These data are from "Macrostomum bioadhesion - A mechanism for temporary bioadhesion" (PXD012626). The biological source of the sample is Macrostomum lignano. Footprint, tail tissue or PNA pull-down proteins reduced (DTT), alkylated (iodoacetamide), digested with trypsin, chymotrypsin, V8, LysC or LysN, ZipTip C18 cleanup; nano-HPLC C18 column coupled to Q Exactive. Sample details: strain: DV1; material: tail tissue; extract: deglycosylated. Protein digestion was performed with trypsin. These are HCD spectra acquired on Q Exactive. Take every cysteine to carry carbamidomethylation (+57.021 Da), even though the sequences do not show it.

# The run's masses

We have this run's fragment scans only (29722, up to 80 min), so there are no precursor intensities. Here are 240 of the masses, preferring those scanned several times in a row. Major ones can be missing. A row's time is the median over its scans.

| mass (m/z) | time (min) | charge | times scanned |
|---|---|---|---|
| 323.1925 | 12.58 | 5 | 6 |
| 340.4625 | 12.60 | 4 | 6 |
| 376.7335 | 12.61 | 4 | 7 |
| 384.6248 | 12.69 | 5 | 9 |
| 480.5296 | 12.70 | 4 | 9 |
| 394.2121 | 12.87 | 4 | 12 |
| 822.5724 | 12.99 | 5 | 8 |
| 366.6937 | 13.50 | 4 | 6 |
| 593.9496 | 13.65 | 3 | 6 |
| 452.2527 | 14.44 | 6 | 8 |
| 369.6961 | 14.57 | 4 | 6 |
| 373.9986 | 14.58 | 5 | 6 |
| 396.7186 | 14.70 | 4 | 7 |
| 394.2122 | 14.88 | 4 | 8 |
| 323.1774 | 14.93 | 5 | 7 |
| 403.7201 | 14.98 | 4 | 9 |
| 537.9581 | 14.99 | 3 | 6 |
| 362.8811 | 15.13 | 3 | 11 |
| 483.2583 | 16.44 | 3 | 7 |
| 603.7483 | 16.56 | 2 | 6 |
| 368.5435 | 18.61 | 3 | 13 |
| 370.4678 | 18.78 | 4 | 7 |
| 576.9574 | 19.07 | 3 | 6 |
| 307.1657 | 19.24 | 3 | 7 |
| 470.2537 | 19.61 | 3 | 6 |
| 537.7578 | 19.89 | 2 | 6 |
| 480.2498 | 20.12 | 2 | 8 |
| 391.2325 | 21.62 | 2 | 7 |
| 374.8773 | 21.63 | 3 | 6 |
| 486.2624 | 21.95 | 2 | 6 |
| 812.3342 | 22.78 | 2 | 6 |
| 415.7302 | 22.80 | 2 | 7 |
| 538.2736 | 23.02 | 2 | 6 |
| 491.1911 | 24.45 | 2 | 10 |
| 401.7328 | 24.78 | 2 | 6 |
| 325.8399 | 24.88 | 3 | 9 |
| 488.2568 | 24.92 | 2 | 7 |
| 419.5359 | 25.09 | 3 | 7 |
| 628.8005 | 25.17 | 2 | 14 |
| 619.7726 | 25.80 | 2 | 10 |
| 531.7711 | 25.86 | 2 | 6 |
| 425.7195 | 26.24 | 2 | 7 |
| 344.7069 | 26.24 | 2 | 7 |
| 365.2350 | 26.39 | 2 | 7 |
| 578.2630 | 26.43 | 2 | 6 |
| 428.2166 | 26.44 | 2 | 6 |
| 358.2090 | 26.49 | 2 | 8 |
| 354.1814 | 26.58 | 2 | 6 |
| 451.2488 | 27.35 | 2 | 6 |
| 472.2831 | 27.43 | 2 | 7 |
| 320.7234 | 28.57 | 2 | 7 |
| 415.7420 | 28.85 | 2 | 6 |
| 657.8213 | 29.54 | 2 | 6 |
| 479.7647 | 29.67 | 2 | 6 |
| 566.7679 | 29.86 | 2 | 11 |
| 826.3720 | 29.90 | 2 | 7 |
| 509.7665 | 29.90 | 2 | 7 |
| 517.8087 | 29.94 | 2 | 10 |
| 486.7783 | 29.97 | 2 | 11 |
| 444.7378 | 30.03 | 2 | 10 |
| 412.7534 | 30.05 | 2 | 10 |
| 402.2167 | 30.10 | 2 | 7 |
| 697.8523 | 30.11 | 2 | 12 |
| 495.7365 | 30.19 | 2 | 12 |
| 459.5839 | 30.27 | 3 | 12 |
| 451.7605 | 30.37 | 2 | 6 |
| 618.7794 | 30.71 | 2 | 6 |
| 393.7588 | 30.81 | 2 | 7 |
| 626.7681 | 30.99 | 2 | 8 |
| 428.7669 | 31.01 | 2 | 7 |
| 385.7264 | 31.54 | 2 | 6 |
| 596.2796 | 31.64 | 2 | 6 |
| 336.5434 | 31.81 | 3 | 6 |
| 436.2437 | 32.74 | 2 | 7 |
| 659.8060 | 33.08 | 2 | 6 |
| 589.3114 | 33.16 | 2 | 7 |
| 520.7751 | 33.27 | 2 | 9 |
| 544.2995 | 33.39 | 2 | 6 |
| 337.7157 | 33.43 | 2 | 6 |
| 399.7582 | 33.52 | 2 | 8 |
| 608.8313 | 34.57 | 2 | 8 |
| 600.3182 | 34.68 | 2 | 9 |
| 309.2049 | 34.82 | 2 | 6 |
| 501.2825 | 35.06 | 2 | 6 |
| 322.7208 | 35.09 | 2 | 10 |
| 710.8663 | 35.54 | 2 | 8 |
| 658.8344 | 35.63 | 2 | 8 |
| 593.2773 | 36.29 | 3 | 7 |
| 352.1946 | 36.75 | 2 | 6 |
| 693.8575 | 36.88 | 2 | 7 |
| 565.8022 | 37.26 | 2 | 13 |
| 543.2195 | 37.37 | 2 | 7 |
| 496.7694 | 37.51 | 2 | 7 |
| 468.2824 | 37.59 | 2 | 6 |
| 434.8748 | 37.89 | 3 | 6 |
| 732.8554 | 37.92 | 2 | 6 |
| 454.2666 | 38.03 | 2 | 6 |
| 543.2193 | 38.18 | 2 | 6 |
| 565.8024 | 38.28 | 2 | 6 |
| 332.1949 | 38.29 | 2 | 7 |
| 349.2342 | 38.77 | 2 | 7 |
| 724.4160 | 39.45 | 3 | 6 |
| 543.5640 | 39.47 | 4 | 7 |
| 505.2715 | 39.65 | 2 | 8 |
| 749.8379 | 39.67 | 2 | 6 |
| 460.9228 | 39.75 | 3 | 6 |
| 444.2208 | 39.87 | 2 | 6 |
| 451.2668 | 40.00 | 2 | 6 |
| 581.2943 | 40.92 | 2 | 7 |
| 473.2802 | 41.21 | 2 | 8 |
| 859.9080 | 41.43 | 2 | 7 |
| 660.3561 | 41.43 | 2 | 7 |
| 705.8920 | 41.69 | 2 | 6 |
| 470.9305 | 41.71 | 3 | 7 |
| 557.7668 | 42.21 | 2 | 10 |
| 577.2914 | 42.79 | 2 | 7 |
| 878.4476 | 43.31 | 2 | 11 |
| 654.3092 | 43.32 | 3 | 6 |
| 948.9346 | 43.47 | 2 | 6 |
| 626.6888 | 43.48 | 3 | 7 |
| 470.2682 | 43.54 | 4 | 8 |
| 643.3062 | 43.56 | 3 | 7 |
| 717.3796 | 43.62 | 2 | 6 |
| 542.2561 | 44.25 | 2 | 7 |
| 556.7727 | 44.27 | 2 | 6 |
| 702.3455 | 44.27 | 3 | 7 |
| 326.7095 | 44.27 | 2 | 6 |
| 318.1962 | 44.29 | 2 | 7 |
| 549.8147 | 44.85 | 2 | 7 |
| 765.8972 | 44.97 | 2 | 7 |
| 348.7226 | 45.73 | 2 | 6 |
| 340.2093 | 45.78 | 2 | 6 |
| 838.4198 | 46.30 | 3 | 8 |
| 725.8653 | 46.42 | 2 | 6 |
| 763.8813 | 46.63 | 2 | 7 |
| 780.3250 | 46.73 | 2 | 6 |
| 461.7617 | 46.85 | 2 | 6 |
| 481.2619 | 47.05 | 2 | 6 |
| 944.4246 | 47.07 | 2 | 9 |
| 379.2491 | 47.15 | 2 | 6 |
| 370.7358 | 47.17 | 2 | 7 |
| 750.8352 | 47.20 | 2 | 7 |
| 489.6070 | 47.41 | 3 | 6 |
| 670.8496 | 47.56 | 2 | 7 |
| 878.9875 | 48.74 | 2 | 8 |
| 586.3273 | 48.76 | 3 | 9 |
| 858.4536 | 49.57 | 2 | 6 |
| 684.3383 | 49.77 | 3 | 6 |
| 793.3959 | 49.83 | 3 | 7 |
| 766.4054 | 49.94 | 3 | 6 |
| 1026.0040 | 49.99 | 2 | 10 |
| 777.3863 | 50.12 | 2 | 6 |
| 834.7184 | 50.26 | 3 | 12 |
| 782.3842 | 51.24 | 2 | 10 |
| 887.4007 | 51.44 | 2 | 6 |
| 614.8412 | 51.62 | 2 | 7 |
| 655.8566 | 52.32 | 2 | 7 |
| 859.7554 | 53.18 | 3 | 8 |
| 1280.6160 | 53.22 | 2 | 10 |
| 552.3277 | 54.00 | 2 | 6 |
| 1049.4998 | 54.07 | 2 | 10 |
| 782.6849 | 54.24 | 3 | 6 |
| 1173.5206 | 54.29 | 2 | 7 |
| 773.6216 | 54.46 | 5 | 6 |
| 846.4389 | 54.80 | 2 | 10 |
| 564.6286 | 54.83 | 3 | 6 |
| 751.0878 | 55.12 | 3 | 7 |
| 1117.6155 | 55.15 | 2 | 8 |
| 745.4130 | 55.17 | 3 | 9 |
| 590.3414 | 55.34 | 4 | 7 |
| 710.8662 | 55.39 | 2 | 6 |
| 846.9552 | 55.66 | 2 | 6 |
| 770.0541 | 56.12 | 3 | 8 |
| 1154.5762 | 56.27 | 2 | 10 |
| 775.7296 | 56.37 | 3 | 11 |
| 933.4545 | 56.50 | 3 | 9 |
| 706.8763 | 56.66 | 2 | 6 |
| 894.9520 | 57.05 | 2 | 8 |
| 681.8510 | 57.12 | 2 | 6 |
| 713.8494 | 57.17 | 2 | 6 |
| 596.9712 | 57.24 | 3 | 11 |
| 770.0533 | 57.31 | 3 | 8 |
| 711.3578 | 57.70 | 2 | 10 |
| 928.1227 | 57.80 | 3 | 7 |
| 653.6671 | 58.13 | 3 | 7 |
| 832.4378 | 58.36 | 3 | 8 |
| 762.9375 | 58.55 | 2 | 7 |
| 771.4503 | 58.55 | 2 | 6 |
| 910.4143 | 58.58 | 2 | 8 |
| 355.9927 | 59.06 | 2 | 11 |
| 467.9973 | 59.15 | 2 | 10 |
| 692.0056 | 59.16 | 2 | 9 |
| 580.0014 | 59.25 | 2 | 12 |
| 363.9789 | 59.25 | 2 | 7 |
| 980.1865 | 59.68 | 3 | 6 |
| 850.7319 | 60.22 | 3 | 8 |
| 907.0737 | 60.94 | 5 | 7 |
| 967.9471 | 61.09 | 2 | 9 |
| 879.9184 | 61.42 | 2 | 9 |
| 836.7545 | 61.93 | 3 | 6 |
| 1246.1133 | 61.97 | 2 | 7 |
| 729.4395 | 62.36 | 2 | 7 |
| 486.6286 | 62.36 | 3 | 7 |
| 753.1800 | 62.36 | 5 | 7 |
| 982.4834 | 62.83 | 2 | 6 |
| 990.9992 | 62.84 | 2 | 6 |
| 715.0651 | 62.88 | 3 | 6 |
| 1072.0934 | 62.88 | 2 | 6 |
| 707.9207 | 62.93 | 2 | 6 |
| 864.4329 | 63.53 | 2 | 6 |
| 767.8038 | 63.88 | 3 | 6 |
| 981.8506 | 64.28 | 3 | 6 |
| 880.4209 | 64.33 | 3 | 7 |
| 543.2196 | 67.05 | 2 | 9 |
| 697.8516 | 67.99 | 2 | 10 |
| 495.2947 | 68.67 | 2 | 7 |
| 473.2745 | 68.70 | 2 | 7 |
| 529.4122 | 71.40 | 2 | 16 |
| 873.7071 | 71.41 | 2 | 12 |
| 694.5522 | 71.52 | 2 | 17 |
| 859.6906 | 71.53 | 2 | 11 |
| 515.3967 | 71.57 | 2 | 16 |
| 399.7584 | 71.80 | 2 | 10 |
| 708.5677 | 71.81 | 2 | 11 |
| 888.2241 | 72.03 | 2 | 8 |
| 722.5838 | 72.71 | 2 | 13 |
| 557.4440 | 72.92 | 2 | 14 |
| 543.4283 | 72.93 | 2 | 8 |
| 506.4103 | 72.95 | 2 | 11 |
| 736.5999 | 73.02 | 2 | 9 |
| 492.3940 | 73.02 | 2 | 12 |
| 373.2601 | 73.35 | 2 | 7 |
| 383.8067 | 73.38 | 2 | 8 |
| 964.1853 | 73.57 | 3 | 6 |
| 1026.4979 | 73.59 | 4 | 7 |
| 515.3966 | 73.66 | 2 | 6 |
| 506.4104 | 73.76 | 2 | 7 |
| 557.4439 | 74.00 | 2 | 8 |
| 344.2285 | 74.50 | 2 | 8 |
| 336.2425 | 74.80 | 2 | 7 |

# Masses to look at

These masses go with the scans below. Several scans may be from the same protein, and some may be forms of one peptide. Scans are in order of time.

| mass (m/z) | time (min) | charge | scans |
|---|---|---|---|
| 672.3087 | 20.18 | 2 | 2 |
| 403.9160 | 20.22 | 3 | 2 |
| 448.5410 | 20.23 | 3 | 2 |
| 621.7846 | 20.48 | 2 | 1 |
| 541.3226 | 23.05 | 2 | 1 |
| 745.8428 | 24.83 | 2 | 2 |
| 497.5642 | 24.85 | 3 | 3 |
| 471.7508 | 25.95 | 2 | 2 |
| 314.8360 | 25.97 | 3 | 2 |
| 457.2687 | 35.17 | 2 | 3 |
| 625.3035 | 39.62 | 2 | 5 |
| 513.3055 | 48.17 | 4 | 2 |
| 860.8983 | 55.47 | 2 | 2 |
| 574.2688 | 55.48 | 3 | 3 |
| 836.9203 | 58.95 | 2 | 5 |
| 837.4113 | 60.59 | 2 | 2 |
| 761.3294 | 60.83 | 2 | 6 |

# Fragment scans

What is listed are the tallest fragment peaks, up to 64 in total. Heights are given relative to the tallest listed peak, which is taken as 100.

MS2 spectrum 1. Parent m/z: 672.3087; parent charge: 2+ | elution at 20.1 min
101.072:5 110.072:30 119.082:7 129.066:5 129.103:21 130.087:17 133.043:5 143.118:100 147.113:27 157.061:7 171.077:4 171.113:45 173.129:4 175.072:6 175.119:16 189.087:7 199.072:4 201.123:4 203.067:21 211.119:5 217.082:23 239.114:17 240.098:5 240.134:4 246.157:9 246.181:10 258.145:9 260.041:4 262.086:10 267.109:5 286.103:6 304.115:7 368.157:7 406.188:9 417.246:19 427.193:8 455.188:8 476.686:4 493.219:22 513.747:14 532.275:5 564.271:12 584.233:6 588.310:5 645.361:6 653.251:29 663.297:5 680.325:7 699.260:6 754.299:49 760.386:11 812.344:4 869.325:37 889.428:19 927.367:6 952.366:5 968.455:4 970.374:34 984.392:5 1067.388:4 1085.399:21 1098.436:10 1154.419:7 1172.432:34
Interpreted peaks:
- 147.113: y1 +K
- 246.181: y2 +V
- 417.246: y4 +GN
- 532.275: y5 +D
- 645.361: y6 +L
- 760.386: y7 +D
- 889.428: y8 +E
- 513.747: y9^2 +H
- 564.271: y10^2 +T
- 217.082: b2 +TD
- 455.188: b4 +TH
- 584.233: b5 +E
- 699.260: b6 +D
- 812.344: b7 +L
- 927.367: b8 +D
- 984.392: b9 +G
- 1098.436: b10 +N
- 129.103: y1-18
- 130.087: y1-17
- 199.072: b2-18
- 189.087: a2
- 427.193: a4
- 663.297: precursor-18^2
- 368.157: THE internal
- 110.072: imm. H
Interpretation: TDTHEDLDGNVK (near certain, 99%)
Source protein: EF-hand domain-containing protein (BOX15_Mlig029894g3, A0A267GMP6)

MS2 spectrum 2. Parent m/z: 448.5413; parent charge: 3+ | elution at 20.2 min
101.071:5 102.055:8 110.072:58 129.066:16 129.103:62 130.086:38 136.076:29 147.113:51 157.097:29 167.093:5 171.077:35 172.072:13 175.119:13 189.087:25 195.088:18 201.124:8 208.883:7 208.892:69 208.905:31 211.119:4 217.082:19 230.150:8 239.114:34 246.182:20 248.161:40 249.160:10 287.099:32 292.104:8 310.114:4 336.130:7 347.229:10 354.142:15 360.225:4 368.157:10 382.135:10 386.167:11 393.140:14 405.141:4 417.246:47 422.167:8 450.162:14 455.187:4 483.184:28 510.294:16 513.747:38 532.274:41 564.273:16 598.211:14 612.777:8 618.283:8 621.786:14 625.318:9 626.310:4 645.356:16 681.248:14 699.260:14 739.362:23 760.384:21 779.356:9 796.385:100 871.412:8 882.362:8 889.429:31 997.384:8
Same neutral mass as scan 1, at another charge and at about the same time. Recurring here: that scan's y2, y4, y5, y6, y7, y8, y9^2 and y10^2.
Interpreted peaks:
- 147.113: y1 +K
- 246.182: y2 +V
- 360.225: y3 +N
- 417.246: y4 +G
- 532.274: y5 +D
- 645.356: y6 +L
- 760.384: y7 +D
- 889.429: y8 +E
- 513.747: y9^2 +H
- 564.273: y10^2 +T
- 621.786: y11^2 +D
- 217.082: b2 +TD
- 455.187: b4 +TH
- 699.260: b6 +ED
- 129.103: y1-18
- 130.086: y1-17
- 871.412: y8-18
- 612.777: y11-18^2
- 681.248: b6-18
- 189.087: a2
- 287.099: DGN internal
- 336.130: DTH-18 internal
- 354.142: DTH internal
- 368.157: THE internal
- 382.135: HED internal
- 386.167: DGNV internal
- 483.184: DTHE internal
- 102.055: imm. E
- 110.072: imm. H
Interpretation: TDTHEDLDGNVK (near certain, 99%)
Source protein: EF-hand domain-containing protein (BOX15_Mlig029894g3, A0A267GMP6)

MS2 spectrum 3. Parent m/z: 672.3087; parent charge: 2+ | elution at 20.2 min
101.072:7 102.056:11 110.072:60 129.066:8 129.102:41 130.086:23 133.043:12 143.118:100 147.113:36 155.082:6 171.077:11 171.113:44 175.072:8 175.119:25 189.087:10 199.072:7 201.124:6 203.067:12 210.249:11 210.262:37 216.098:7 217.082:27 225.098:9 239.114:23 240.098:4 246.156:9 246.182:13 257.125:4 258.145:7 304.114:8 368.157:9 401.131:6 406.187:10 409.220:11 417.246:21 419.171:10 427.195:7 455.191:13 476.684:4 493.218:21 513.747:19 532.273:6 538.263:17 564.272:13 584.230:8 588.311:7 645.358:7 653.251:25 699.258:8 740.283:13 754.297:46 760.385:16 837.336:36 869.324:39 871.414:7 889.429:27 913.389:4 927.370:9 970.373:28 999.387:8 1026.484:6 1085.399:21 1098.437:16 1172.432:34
Same precursor as scan 1 and at about the same time. Recurring here: scan 1's y2, y4, y5, y6, y7, y8, y9^2 and y10^2.
Interpreted peaks:
- 147.113: y1 +K
- 246.182: y2 +V
- 417.246: y4 +GN
- 532.273: y5 +D
- 645.358: y6 +L
- 760.385: y7 +D
- 889.429: y8 +E
- 1026.484: y9 +H
- 513.747: y9^2
- 564.272: y10^2 +T
- 217.082: b2 +TD
- 455.191: b4 +TH
- 584.230: b5 +E
- 699.258: b6 +D
- 927.370: b8 +LD
- 1098.437: b10 +GN
- 129.102: y1-18
- 130.086: y1-17
- 871.414: y8-18
- 199.072: b2-18
- 189.087: a2
- 427.195: a4
- 368.157: THE internal
- 102.056: imm. E
- 110.072: imm. H
Interpretation: TDTHEDLDGNVK (near certain, 99%)
Source protein: EF-hand domain-containing protein (BOX15_Mlig029894g3, A0A267GMP6)

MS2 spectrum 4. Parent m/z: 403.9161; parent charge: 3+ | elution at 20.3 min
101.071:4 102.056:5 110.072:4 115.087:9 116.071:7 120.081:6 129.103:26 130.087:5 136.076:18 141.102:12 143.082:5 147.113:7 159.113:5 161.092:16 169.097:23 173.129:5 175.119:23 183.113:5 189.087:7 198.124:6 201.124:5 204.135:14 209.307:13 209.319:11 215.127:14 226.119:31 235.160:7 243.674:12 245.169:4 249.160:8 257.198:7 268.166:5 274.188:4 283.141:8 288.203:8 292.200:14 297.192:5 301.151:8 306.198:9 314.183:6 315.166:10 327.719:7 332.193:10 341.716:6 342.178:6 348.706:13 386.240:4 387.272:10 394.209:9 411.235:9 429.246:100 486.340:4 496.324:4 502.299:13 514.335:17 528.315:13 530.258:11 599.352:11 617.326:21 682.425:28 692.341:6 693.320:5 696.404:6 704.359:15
Interpreted peaks:
- 147.113: y1 +K
- 204.135: y2 +G
- 332.193: y3 +Q
- 429.246: y4 +P
- 215.127: y4^2
- 528.315: y5 +V
- 599.352: y6 +A
- 696.404: y7 +P
- 348.706: y7^2
- 257.198: b2 +KK
- 129.103: b2^2
- 514.335: b5 +GSL
- 306.198: b6^2 +P
- 682.425: b7 +A
- 341.716: b7^2
- 130.087: y1-17
- 314.183: y3-18
- 315.166: y3-17
- 411.235: y4-18
- 297.192: b3-17
- 496.324: b5-18
- 249.160: b5-17^2
- 486.340: a5
- 141.102: PA-28 internal
- 169.097: PA internal
- 173.129: SL-28 internal
- 183.113: SL-18 internal
- 198.124: PQ-28 internal
- 201.124: SL internal
- 226.119: PQ internal
- 268.166: PAV internal
- 283.141: PQG internal
- 386.240: KGSL internal
- 101.071: imm. Q
Interpretation: KKGSLPAVPQGK (near certain, 99%)
Source protein: Histone H2A (A0A1I8IR38)

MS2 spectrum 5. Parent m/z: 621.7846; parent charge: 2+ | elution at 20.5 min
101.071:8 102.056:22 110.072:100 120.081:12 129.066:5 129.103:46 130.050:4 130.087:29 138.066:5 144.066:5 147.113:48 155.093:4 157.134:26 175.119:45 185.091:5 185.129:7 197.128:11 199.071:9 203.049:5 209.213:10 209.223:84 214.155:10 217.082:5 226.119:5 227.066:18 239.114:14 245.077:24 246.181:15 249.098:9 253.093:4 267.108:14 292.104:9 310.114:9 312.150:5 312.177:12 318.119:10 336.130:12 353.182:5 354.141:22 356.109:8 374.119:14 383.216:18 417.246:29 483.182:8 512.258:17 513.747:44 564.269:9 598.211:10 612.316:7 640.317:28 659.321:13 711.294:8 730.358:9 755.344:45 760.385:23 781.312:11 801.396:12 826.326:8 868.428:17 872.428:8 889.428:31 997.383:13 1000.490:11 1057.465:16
Compared with scan 2, this peptide measures about 101.05 Da lighter. Recurring here: that scan's y1, y2, y4, y7, y8, y9^2 and y10^2. Moved by the same mass: scan 2's b4 to 354.141 (b3 here), b6 to 598.211 (b5 here).
Interpreted peaks:
- 147.113: y1 +K
- 246.181: y2 +V
- 417.246: y4 +GN
- 760.385: y7 +DLD
- 889.428: y8 +E
- 513.747: y9^2 +H
- 564.269: y10^2 +T
- 217.082: b2 +DT
- 354.141: b3 +H
- 483.182: b4 +E
- 598.211: b5 +D
- 711.294: b6 +L
- 826.326: b7 +D
- 997.383: b9 +GN
- 129.103: y1-18
- 130.087: y1-17
- 199.071: b2-18
- 336.130: b3-18
- 102.056: imm. E
- 110.072: imm. H
Interpretation: DTHEDLDGNVK (near certain, 99%)
Source protein: EF-hand domain-containing protein (BOX15_Mlig029894g3, A0A267GMP6)

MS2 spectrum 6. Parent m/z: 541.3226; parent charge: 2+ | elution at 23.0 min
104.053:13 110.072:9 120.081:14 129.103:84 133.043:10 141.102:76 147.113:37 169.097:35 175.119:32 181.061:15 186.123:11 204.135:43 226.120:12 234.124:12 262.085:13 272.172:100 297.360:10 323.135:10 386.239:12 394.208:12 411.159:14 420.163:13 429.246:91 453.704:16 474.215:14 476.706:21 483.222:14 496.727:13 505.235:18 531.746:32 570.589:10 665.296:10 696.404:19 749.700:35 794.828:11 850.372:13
Against scan 4, this peptide measures about 128.10 Da lighter. The peaks in common include scan 4's y1, y2, y4 and y7. Moved by the same mass: that scan's b5 to 386.239 (b4 here).
Interpreted peaks:
- 147.113: y1 +K
- 204.135: y2 +G
- 429.246: y4 +PQ
- 696.404: y7 +PAV
- 186.123: b2 +KG
- 386.239: b4 +SL
- 129.103: y1-18
- 169.097: b2-17
Interpretation: KGSLPAVPQGK (near certain, 99%)
Source protein: Histone H2A (A0A1I8IR38)

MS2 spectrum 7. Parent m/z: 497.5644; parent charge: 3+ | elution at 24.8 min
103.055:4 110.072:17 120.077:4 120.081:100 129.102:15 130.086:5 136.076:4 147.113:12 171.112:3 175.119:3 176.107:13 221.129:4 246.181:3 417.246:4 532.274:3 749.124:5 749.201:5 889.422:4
Against scan 1, the neutral mass is about 147.07 Da heavier. The peaks in common include that scan's y1, y2, y4, y5 and y8.
Interpreted peaks:
- 147.113: y1 +K
- 246.181: y2 +V
- 417.246: y4 +GN
- 532.274: y5 +D
- 889.422: y8 +EDL
- 129.102: y1-18
- 130.086: y1-17
- 221.129: a2
- 110.072: imm. H
- 120.081: imm. F
Interpretation: FTDTHEDLDGNVK (very likely, 90%)
Source protein: EF-hand domain-containing protein (BOX15_Mlig029894g3, A0A267GMP6)

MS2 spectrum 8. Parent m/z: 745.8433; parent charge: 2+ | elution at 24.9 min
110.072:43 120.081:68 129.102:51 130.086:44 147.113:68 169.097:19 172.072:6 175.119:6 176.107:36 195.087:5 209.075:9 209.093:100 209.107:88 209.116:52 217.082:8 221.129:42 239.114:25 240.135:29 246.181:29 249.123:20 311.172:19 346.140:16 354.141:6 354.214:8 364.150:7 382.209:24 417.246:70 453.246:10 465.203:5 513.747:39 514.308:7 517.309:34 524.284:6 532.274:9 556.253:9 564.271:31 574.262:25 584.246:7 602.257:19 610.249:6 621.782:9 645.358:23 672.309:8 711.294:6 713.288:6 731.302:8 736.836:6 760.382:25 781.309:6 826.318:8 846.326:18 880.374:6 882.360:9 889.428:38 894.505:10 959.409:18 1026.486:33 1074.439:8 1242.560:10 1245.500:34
Same neutral mass as scan 7, in a different charge state and at about the same time. Shared peaks include that scan's y1, y2, y4, y5 and y8.
Interpreted peaks:
- 147.113: y1 +K
- 246.181: y2 +V
- 417.246: y4 +GN
- 532.274: y5 +D
- 645.358: y6 +L
- 760.382: y7 +D
- 889.428: y8 +E
- 1026.486: y9 +H
- 513.747: y9^2
- 564.271: y10^2 +T
- 1242.560: y11 +D
- 621.782: y11^2
- 672.309: y12^2 +T
- 249.123: b2 +FT
- 364.150: b3 +D
- 465.203: b4 +T
- 602.257: b5 +H
- 731.302: b6 +E
- 846.326: b7 +D
- 959.409: b8 +L
- 1074.439: b9 +D
- 1245.500: b11 +GN
- 129.102: y1-18
- 130.086: y1-17
- 346.140: b3-18
- 584.246: b5-18
- 713.288: b6-18
- 221.129: a2
- 574.262: a5
- 736.836: precursor-18^2
- 172.072: GN internal
- 217.082: TD internal
- 239.114: TH internal
- 354.141: DTH internal
- 110.072: imm. H
- 120.081: imm. F
Interpretation: FTDTHEDLDGNVK (near certain, 99%)
Source protein: EF-hand domain-containing protein (BOX15_Mlig029894g3, A0A267GMP6)

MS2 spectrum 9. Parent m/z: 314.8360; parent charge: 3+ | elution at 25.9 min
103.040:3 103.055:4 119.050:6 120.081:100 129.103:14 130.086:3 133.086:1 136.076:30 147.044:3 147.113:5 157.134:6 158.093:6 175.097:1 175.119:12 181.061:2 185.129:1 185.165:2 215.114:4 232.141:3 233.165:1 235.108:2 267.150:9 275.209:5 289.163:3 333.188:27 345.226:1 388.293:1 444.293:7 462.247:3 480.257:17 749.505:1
Interpreted peaks:
- 147.113: y1 +K
- 275.209: y2 +K
- 388.293: y3 +I
- 129.103: y1-18
- 130.086: y1-17
- 120.081: imm. F
- 136.076: imm. Y
Interpretation: YEDFIKK (very likely, 90%)
Source protein: EF-hand domain-containing protein (BOX15_Mlig029894g3, A0A267GMP6)

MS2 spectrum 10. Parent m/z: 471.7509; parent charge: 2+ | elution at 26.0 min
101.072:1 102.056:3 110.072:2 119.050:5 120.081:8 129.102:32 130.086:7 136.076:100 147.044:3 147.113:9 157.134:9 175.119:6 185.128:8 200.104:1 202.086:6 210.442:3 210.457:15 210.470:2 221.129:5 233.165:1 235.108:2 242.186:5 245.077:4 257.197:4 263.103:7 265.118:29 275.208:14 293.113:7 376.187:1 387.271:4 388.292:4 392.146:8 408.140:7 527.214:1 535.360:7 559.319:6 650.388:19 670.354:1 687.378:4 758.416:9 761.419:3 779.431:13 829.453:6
The same neutral mass as scan 9, at another charge and at about the same time. The peaks in common include scan 9's y1, y2 and y3.
Interpreted peaks:
- 147.113: y1 +K
- 275.208: y2 +K
- 388.292: y3 +I
- 535.360: y4 +F
- 650.388: y5 +D
- 779.431: y6 +E
- 293.113: b2 +YE
- 408.140: b3 +D
- 129.102: y1-18
- 130.086: y1-17
- 257.197: y2-18
- 761.419: y6-18
- 265.118: a2
- 235.108: DF-28 internal
- 242.186: IK internal
- 245.077: ED internal
- 263.103: DF internal
- 376.187: DFI internal
- 392.146: EDF internal
- 102.056: imm. E
- 120.081: imm. F
- 136.076: imm. Y
Interpretation: YEDFIKK (near certain, 99%)
Source protein: EF-hand domain-containing protein (BOX15_Mlig029894g3, A0A267GMP6)

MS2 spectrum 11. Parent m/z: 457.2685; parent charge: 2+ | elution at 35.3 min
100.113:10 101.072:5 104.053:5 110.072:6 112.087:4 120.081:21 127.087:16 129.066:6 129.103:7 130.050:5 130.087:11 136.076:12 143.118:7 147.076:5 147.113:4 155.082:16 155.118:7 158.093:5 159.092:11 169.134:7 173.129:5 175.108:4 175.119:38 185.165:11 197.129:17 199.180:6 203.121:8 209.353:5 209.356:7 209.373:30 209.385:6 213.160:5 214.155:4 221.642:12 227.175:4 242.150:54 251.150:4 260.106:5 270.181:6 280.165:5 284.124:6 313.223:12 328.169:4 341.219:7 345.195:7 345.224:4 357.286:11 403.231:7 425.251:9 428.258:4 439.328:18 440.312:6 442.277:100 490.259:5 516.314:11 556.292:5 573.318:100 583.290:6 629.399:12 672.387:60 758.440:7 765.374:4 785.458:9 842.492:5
Interpreted peaks:
- 175.119: y1 +R
- 345.224: y3 +VA
- 442.277: y4 +P
- 221.642: y4^2
- 573.318: y5 +M
- 672.387: y6 +V
- 842.492: y8 +GL
- 129.066: b2 +AG
- 242.150: b3 +L
- 341.219: b4 +V
- 158.093: y1-17
- 425.251: y4-17
- 556.292: y5-17
- 101.072: a2
- 214.155: a3
- 313.223: a4
- 169.134: PV-28 internal
- 185.165: LV-28 internal
- 197.129: PV internal
- 213.160: LV internal
- 270.181: GLV internal
- 328.169: VMP internal
- 104.053: imm. M
- 112.087: imm. R-17
Interpretation: AGLVMPVAR (near certain, 99%)
Source protein: Histone H2A (A0A1I8IR38)

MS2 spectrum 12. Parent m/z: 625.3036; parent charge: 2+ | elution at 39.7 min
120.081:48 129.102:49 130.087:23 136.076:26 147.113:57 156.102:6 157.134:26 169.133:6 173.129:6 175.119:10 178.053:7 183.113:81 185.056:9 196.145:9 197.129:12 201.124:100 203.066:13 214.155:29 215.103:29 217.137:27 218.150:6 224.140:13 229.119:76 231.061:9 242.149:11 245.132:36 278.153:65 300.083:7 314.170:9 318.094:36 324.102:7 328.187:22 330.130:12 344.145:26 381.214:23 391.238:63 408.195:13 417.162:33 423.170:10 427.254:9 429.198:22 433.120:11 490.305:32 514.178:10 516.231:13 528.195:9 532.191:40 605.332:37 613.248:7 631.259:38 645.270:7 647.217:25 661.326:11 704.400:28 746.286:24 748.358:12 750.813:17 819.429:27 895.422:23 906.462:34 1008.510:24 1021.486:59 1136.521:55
Interpreted peaks:
- 147.113: y1 +K
- 278.153: y2 +M
- 391.238: y3 +I
- 490.305: y4 +V
- 605.332: y5 +D
- 704.400: y6 +V
- 819.429: y7 +D
- 906.462: y8 +S
- 1021.486: y9 +D
- 1136.521: y10 +D
- 229.119: b2 +LD
- 344.145: b3 +D
- 645.270: b6 +SDV
- 129.102: y1-18
- 130.087: y1-17
- 528.195: b5-18
- 201.124: a2
- 185.056: DS-18 internal
- 203.066: DS internal
- 215.103: DV internal
- 217.137: IM-28 internal
- 231.061: DD internal
- 245.132: IM internal
- 300.083: DDS-18 internal
- 314.170: VDV internal
- 318.094: DDS internal
- 328.187: DVI internal
- 330.130: DVD internal
- 417.162: DSDV internal
- 427.254: VDVI internal
- 429.198: DVDV internal
- 433.120: DDSD internal
Interpretation: LDDSDVDVIMK (near certain, 99%)
Source protein: EF-hand domain-containing protein (BOX15_Mlig029894g3, A0A267GMP6)

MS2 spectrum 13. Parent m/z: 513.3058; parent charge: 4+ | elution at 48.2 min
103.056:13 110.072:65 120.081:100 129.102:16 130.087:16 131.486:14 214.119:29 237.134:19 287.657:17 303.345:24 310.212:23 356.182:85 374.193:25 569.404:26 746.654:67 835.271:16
Interpreted peaks:
- 569.404: y5
- 237.134: b2 +HV
- 374.193: b3 +H
- 287.657: b5^2 +IS
- 129.102: y1-18
- 130.087: y1-17
- 356.182: b3-18
- 214.119: GGV internal
- 310.212: VLP internal
- 110.072: imm. H
- 120.081: imm. F
Interpretation: HVHISFGGVLPSIHPVLLK (toss-up, 60%); else none of these (toss-up, 40%)
Source protein: Histone H2A (A0A1I8IR38), if the peptide is right

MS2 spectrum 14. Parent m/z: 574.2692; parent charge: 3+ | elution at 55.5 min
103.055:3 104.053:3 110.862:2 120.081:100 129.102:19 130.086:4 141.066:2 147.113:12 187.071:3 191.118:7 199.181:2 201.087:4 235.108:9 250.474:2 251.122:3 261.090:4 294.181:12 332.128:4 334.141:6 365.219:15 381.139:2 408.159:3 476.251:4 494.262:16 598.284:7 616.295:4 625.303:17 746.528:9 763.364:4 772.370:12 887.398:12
Interpreted peaks:
- 147.113: y1 +K
- 294.181: y2 +F
- 365.219: y3 +A
- 494.262: y4 +E
- 625.303: y5 +M
- 772.370: y6 +F
- 887.398: y7 +D
- 616.295: b6
- 763.364: b7 +F
- 129.102: y1-18
- 130.086: y1-17
- 476.251: y4-18
- 598.284: b6-18
- 187.071: EG internal
- 201.087: EA internal
- 261.090: ME internal
- 332.128: MEA internal
- 334.141: FAD internal
- 408.159: FME internal
- 104.053: imm. M
- 120.081: imm. F
Interpretation: AKEEGTFADFMEAFK (near certain, 99%)
Source protein: EF-hand domain-containing protein (BOX15_Mlig029894g3, A0A267GMP6)

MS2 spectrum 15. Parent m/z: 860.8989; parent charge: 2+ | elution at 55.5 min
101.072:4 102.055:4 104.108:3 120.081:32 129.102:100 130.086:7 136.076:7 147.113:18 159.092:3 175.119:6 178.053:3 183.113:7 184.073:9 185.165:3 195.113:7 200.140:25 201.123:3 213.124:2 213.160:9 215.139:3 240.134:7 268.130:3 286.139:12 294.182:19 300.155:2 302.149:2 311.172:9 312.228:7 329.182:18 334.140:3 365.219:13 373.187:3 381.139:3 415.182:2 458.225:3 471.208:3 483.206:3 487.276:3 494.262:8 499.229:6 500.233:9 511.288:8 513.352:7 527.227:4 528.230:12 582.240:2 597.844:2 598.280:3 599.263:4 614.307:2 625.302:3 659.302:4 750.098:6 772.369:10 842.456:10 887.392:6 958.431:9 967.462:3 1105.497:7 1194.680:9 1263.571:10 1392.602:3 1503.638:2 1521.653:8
The same neutral mass as scan 14, at another charge and at about the same time. Recurring here: scan 14's y1, y2, y3, y4, y5, y6 and y7.
Interpreted peaks:
- 147.113: y1 +K
- 294.182: y2 +F
- 365.219: y3 +A
- 494.262: y4 +E
- 625.302: y5 +M
- 772.369: y6 +F
- 887.392: y7 +D
- 958.431: y8 +A
- 1105.497: y9 +F
- 1263.571: y11 +GT
- 1521.653: y13 +EE
- 200.140: b2 +AK
- 329.182: b3 +E
- 458.225: b4 +E
- 129.102: y1-18
- 130.086: y1-17
- 471.208: y8-17^2
- 1503.638: y13-18
- 183.113: b2-17
- 311.172: b3-18
- 598.280: b6-18
- 599.263: b6-17
- 334.140: FAD internal
- 102.055: imm. E
- 120.081: imm. F
Interpretation: AKEEGTFADFMEAFK (near certain, 99%)
Source protein: EF-hand domain-containing protein (BOX15_Mlig029894g3, A0A267GMP6)

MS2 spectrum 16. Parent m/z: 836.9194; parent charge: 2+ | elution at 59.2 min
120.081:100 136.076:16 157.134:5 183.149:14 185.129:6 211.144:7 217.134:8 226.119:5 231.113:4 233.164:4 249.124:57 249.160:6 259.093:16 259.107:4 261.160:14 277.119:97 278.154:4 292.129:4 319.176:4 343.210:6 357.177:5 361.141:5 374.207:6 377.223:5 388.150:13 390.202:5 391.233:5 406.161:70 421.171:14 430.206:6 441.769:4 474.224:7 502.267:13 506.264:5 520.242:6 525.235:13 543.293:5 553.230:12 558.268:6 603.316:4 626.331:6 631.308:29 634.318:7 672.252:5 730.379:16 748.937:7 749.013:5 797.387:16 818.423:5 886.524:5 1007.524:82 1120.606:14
Interpreted peaks:
- 278.154: y2 +MK
- 377.223: y3 +V
- 506.264: y4 +E
- 634.318: y5 +Q
- 797.387: y6 +Y
- 1007.524: y8 +PI
- 1120.606: y9 +L
- 277.119: b2 +FE
- 406.161: b3 +E
- 553.230: b4 +F
- 259.107: b2-18
- 388.150: b3-18
- 249.124: a2
- 525.235: a4
- 183.149: LP-28 internal
- 211.144: LP internal
- 233.164: FL-28 internal
- 259.093: EE internal
- 261.160: FL internal
- 292.129: YQ internal
- 357.177: QEV internal
- 374.207: PIY internal
- 390.202: EFL internal
- 421.171: YQE internal
- 502.267: PIYQ internal
- 520.242: YQEV internal
- 631.308: PIYQE internal
- 730.379: PIYQEV internal
- 120.081: imm. F
- 136.076: imm. Y
Interpretation: FEEFLPIYQEVMK (near certain, 99%)
Source protein: EF-hand domain-containing protein (BOX15_Mlig029894g3, A0A267GMP6)

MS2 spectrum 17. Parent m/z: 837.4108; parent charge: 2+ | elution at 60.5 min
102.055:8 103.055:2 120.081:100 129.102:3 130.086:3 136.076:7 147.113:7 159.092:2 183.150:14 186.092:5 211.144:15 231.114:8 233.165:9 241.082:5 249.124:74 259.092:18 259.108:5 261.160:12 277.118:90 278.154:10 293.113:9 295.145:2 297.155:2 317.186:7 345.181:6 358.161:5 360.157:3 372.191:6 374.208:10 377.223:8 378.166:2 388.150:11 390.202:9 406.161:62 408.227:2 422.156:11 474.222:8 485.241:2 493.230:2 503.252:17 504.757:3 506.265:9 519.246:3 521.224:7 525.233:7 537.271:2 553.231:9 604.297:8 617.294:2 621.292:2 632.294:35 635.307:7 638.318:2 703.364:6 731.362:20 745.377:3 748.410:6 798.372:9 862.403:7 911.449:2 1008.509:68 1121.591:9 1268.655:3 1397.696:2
Against scan 16, the neutral mass is about 0.98 Da heavier. Recurring here: that scan's b2, b3, b4, y2, y3 and y4. Moved by the same mass: scan 16's y5 to 635.307, y6 to 798.372, y8 to 1008.509, y9 to 1121.591.
Interpreted peaks:
- 147.113: y1 +K
- 278.154: y2 +M
- 377.223: y3 +V
- 506.265: y4 +E
- 635.307: y5 +Q[Deamidated]
- 798.372: y6 +Y
- 911.449: y7 +I
- 1008.509: y8 +P
- 504.757: y8^2
- 1121.591: y9 +L
- 1268.655: y10 +F
- 1397.696: y11 +E
- 277.118: b2 +FE
- 406.161: b3 +E
- 553.231: b4 +F
- 129.102: y1-18
- 130.086: y1-17
- 617.294: y5-18
- 259.108: b2-18
- 388.150: b3-18
- 249.124: a2
- 378.166: a3
- 525.233: a4
- 183.150: LP-28 internal
- 211.144: LP internal
- 233.165: FL-28 internal
- 241.082: EE-18 internal
- 259.092: EE internal
- 261.160: FL internal
- 293.113: YQ[Deamidated] internal
- 358.161: Q[Deamidated]EV internal
- 360.157: EVM internal
- 372.191: EFL-18 internal
- 374.208: PIY internal
- 390.202: EFL internal
- 422.156: YQ[Deamidated]E internal
- 503.252: PIYQ[Deamidated] internal
- 519.246: EEFL internal
- 521.224: YQ[Deamidated]EV internal
- 632.294: PIYQ[Deamidated]E internal
- 731.362: PIYQ[Deamidated]EV internal
- 102.055: imm. E
- 120.081: imm. F
- 136.076: imm. Y
Interpretation: FEEFLPIYQ[Deamidated]EVMK (near certain, 99%)
Source protein: EF-hand domain-containing protein (BOX15_Mlig029894g3, A0A267GMP6)

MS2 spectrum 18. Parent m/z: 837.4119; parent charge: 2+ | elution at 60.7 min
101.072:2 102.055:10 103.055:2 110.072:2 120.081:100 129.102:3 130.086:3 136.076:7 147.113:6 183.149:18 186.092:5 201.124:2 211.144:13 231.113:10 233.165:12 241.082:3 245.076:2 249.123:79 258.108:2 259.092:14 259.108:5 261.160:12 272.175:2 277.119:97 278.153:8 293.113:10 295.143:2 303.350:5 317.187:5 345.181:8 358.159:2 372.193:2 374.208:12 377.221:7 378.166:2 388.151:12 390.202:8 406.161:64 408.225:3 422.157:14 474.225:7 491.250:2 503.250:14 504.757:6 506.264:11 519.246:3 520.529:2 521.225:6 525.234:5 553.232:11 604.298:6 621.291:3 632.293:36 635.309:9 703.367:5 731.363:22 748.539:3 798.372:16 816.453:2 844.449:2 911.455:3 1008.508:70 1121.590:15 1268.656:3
Same precursor as scan 17 and at about the same time. Recurring here: that scan's y4, y5, y6, y7, y8, y8^2, y9 and y10.
Interpreted peaks:
- 147.113: y1 +K
- 278.153: y2 +M
- 377.221: y3 +V
- 506.264: y4 +E
- 635.309: y5 +Q[Deamidated]
- 798.372: y6 +Y
- 911.455: y7 +I
- 1008.508: y8 +P
- 504.757: y8^2
- 1121.590: y9 +L
- 1268.656: y10 +F
- 277.119: b2 +FE
- 406.161: b3 +E
- 553.232: b4 +F
- 129.102: y1-18
- 130.086: y1-17
- 259.108: b2-18
- 388.151: b3-18
- 249.123: a2
- 378.166: a3
- 525.234: a4
- 183.149: LP-28 internal
- 211.144: LP internal
- 233.165: FL-28 internal
- 241.082: EE-18 internal
- 259.092: EE internal
- 261.160: FL internal
- 293.113: YQ[Deamidated] internal
- 358.159: Q[Deamidated]EV internal
- 372.193: EFL-18 internal
- 374.208: PIY internal
- 390.202: EFL internal
- 422.157: YQ[Deamidated]E internal
- 503.250: PIYQ[Deamidated] internal
- 519.246: EEFL internal
- 521.225: YQ[Deamidated]EV internal
- 632.293: PIYQ[Deamidated]E internal
- 731.363: PIYQ[Deamidated]EV internal
- 102.055: imm. E
- 120.081: imm. F
- 136.076: imm. Y
Interpretation: FEEFLPIYQ[Deamidated]EVMK (near certain, 99%)
Source protein: EF-hand domain-containing protein (BOX15_Mlig029894g3, A0A267GMP6)

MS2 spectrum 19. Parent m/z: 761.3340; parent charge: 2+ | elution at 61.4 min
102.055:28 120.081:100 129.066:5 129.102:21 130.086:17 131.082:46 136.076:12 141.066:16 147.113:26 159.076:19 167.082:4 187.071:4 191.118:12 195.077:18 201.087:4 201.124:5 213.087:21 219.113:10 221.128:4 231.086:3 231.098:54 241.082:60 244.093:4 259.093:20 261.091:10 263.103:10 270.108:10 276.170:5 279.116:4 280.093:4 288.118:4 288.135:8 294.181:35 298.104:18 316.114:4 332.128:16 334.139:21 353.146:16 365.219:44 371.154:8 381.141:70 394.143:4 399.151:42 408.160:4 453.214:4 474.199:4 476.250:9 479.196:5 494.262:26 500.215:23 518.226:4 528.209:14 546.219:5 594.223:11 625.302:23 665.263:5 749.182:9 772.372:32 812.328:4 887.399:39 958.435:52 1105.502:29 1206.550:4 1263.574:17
Against scan 15, this peptide measures about 199.13 Da lighter. Recurring here: that scan's y3, y4, y5, y6, y7, y8, y9 and y11. Shifted by that mass: that scan's b4 to 259.093 (b2 here).
Interpreted peaks:
- 147.113: y1 +K
- 294.181: y2 +F
- 365.219: y3 +A
- 494.262: y4 +E
- 625.302: y5 +M
- 772.372: y6 +F
- 887.399: y7 +D
- 958.435: y8 +A
- 1105.502: y9 +F
- 1206.550: y10 +T
- 1263.574: y11 +G
- 259.093: b2 +EE
- 316.114: b3 +G
- 129.102: y1-18
- 130.086: y1-17
- 276.170: y2-18
- 476.250: y4-18
- 241.082: b2-18
- 298.104: b3-18
- 399.151: b4-18
- 546.219: b5-18
- 102.055: a1
- 231.098: a2
- 288.118: a3
- 131.082: GT-28 internal
- 141.066: GT-18 internal
- 159.076: GT internal
- 187.071: EG internal
- 191.118: FA-28 internal
- 201.087: EA internal
- 219.113: FA internal
- 261.091: ME internal
- 263.103: DF internal
- 279.116: FM internal
- 332.128: MEA internal
- 334.139: FAD internal
- 394.143: DFM internal
- 408.160: FME internal
- 479.196: FMEA internal
- 120.081: imm. F
Interpretation: EEGTFADFMEAFK (near certain, 99%)
Source protein: EF-hand domain-containing protein (BOX15_Mlig029894g3, A0A267GMP6)

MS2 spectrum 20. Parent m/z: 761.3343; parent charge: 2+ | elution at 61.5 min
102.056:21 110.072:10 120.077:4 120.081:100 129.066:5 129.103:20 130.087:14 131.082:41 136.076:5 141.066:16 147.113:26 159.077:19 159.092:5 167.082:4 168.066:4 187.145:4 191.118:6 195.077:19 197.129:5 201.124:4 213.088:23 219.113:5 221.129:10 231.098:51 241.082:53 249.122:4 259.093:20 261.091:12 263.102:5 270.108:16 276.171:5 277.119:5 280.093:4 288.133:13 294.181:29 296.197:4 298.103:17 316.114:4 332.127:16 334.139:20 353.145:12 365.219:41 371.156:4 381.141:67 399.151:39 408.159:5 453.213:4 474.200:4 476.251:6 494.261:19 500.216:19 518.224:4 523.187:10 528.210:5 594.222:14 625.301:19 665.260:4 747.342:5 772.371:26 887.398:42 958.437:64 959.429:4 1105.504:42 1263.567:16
The same precursor as scan 19 and at about the same time. The peaks in common include scan 19's y3, y4, y5, y6, y7, y8, y9 and y11.
Interpreted peaks:
- 147.113: y1 +K
- 294.181: y2 +F
- 365.219: y3 +A
- 494.261: y4 +E
- 625.301: y5 +M
- 772.371: y6 +F
- 887.398: y7 +D
- 958.437: y8 +A
- 1105.504: y9 +F
- 1263.567: y11 +GT
- 259.093: b2 +EE
- 316.114: b3 +G
- 129.103: y1-18
- 130.087: y1-17
- 276.171: y2-18
- 476.251: y4-18
- 241.082: b2-18
- 298.103: b3-18
- 399.151: b4-18
- 102.056: a1
- 231.098: a2
- 131.082: GT-28 internal
- 141.066: GT-18 internal
- 159.077: GT internal
- 191.118: FA-28 internal
- 219.113: FA internal
- 221.129: TF-28 internal
- 249.122: TF internal
- 261.091: ME internal
- 263.102: DF internal
- 332.127: MEA internal
- 334.139: FAD internal
- 408.159: FME internal
- 523.187: DFME internal
- 120.081: imm. F
Interpretation: EEGTFADFMEAFK (near certain, 99%)
Source protein: EF-hand domain-containing protein (BOX15_Mlig029894g3, A0A267GMP6)

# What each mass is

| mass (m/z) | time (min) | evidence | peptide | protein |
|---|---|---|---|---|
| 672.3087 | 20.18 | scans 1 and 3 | TDTHEDLDGNVK | EF-hand domain-containing protein (A0A267GMP6) |
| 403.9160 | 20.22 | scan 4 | KKGSLPAVPQGK | Histone H2A (A0A1I8IR38) |
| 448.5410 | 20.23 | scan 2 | TDTHEDLDGNVK | EF-hand domain-containing protein (A0A267GMP6) |
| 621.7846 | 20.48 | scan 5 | DTHEDLDGNVK | EF-hand domain-containing protein (A0A267GMP6) |
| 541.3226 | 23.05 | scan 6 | KGSLPAVPQGK | Histone H2A (A0A1I8IR38) |
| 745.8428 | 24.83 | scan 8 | FTDTHEDLDGNVK | EF-hand domain-containing protein (A0A267GMP6) |
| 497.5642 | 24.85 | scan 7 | FTDTHEDLDGNVK | EF-hand domain-containing protein (A0A267GMP6) |
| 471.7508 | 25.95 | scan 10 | YEDFIKK | EF-hand domain-containing protein (A0A267GMP6) |
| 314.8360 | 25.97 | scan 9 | YEDFIKK | EF-hand domain-containing protein (A0A267GMP6) |
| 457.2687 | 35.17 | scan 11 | AGLVMPVAR | Histone H2A (A0A1I8IR38) |
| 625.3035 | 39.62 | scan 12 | LDDSDVDVIMK | EF-hand domain-containing protein (A0A267GMP6) |
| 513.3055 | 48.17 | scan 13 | HVHISFGGVLPSIHPVLLK (uncertain) | Histone H2A (A0A1I8IR38), if the peptide is right |
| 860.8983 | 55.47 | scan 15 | AKEEGTFADFMEAFK | EF-hand domain-containing protein (A0A267GMP6) |
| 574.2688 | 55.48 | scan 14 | AKEEGTFADFMEAFK | EF-hand domain-containing protein (A0A267GMP6) |
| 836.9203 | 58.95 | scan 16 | FEEFLPIYQEVMK | EF-hand domain-containing protein (A0A267GMP6) |
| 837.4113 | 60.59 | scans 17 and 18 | FEEFLPIYQ[Deamidated]EVMK | EF-hand domain-containing protein (A0A267GMP6) |
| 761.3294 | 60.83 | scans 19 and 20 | EEGTFADFMEAFK | EF-hand domain-containing protein (A0A267GMP6) |

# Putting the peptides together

- Scans 1, 2, 3, 5, 7, 8, 9, 10, 12, 14, 15, 16, 17, 18, 19 and 20: 8 peptides of EF-hand domain-containing protein (BOX15_Mlig029894g3, A0A267GMP6). These scans cover residues 114-141 and 167-197 of its 204 residues.
- Scans 4, 6 and 11: 3 peptides of Histone H2A (A0A1I8IR38). These scans cover residues 25-33 and 122-133 of its 135 residues. Scan 13 may belong here too.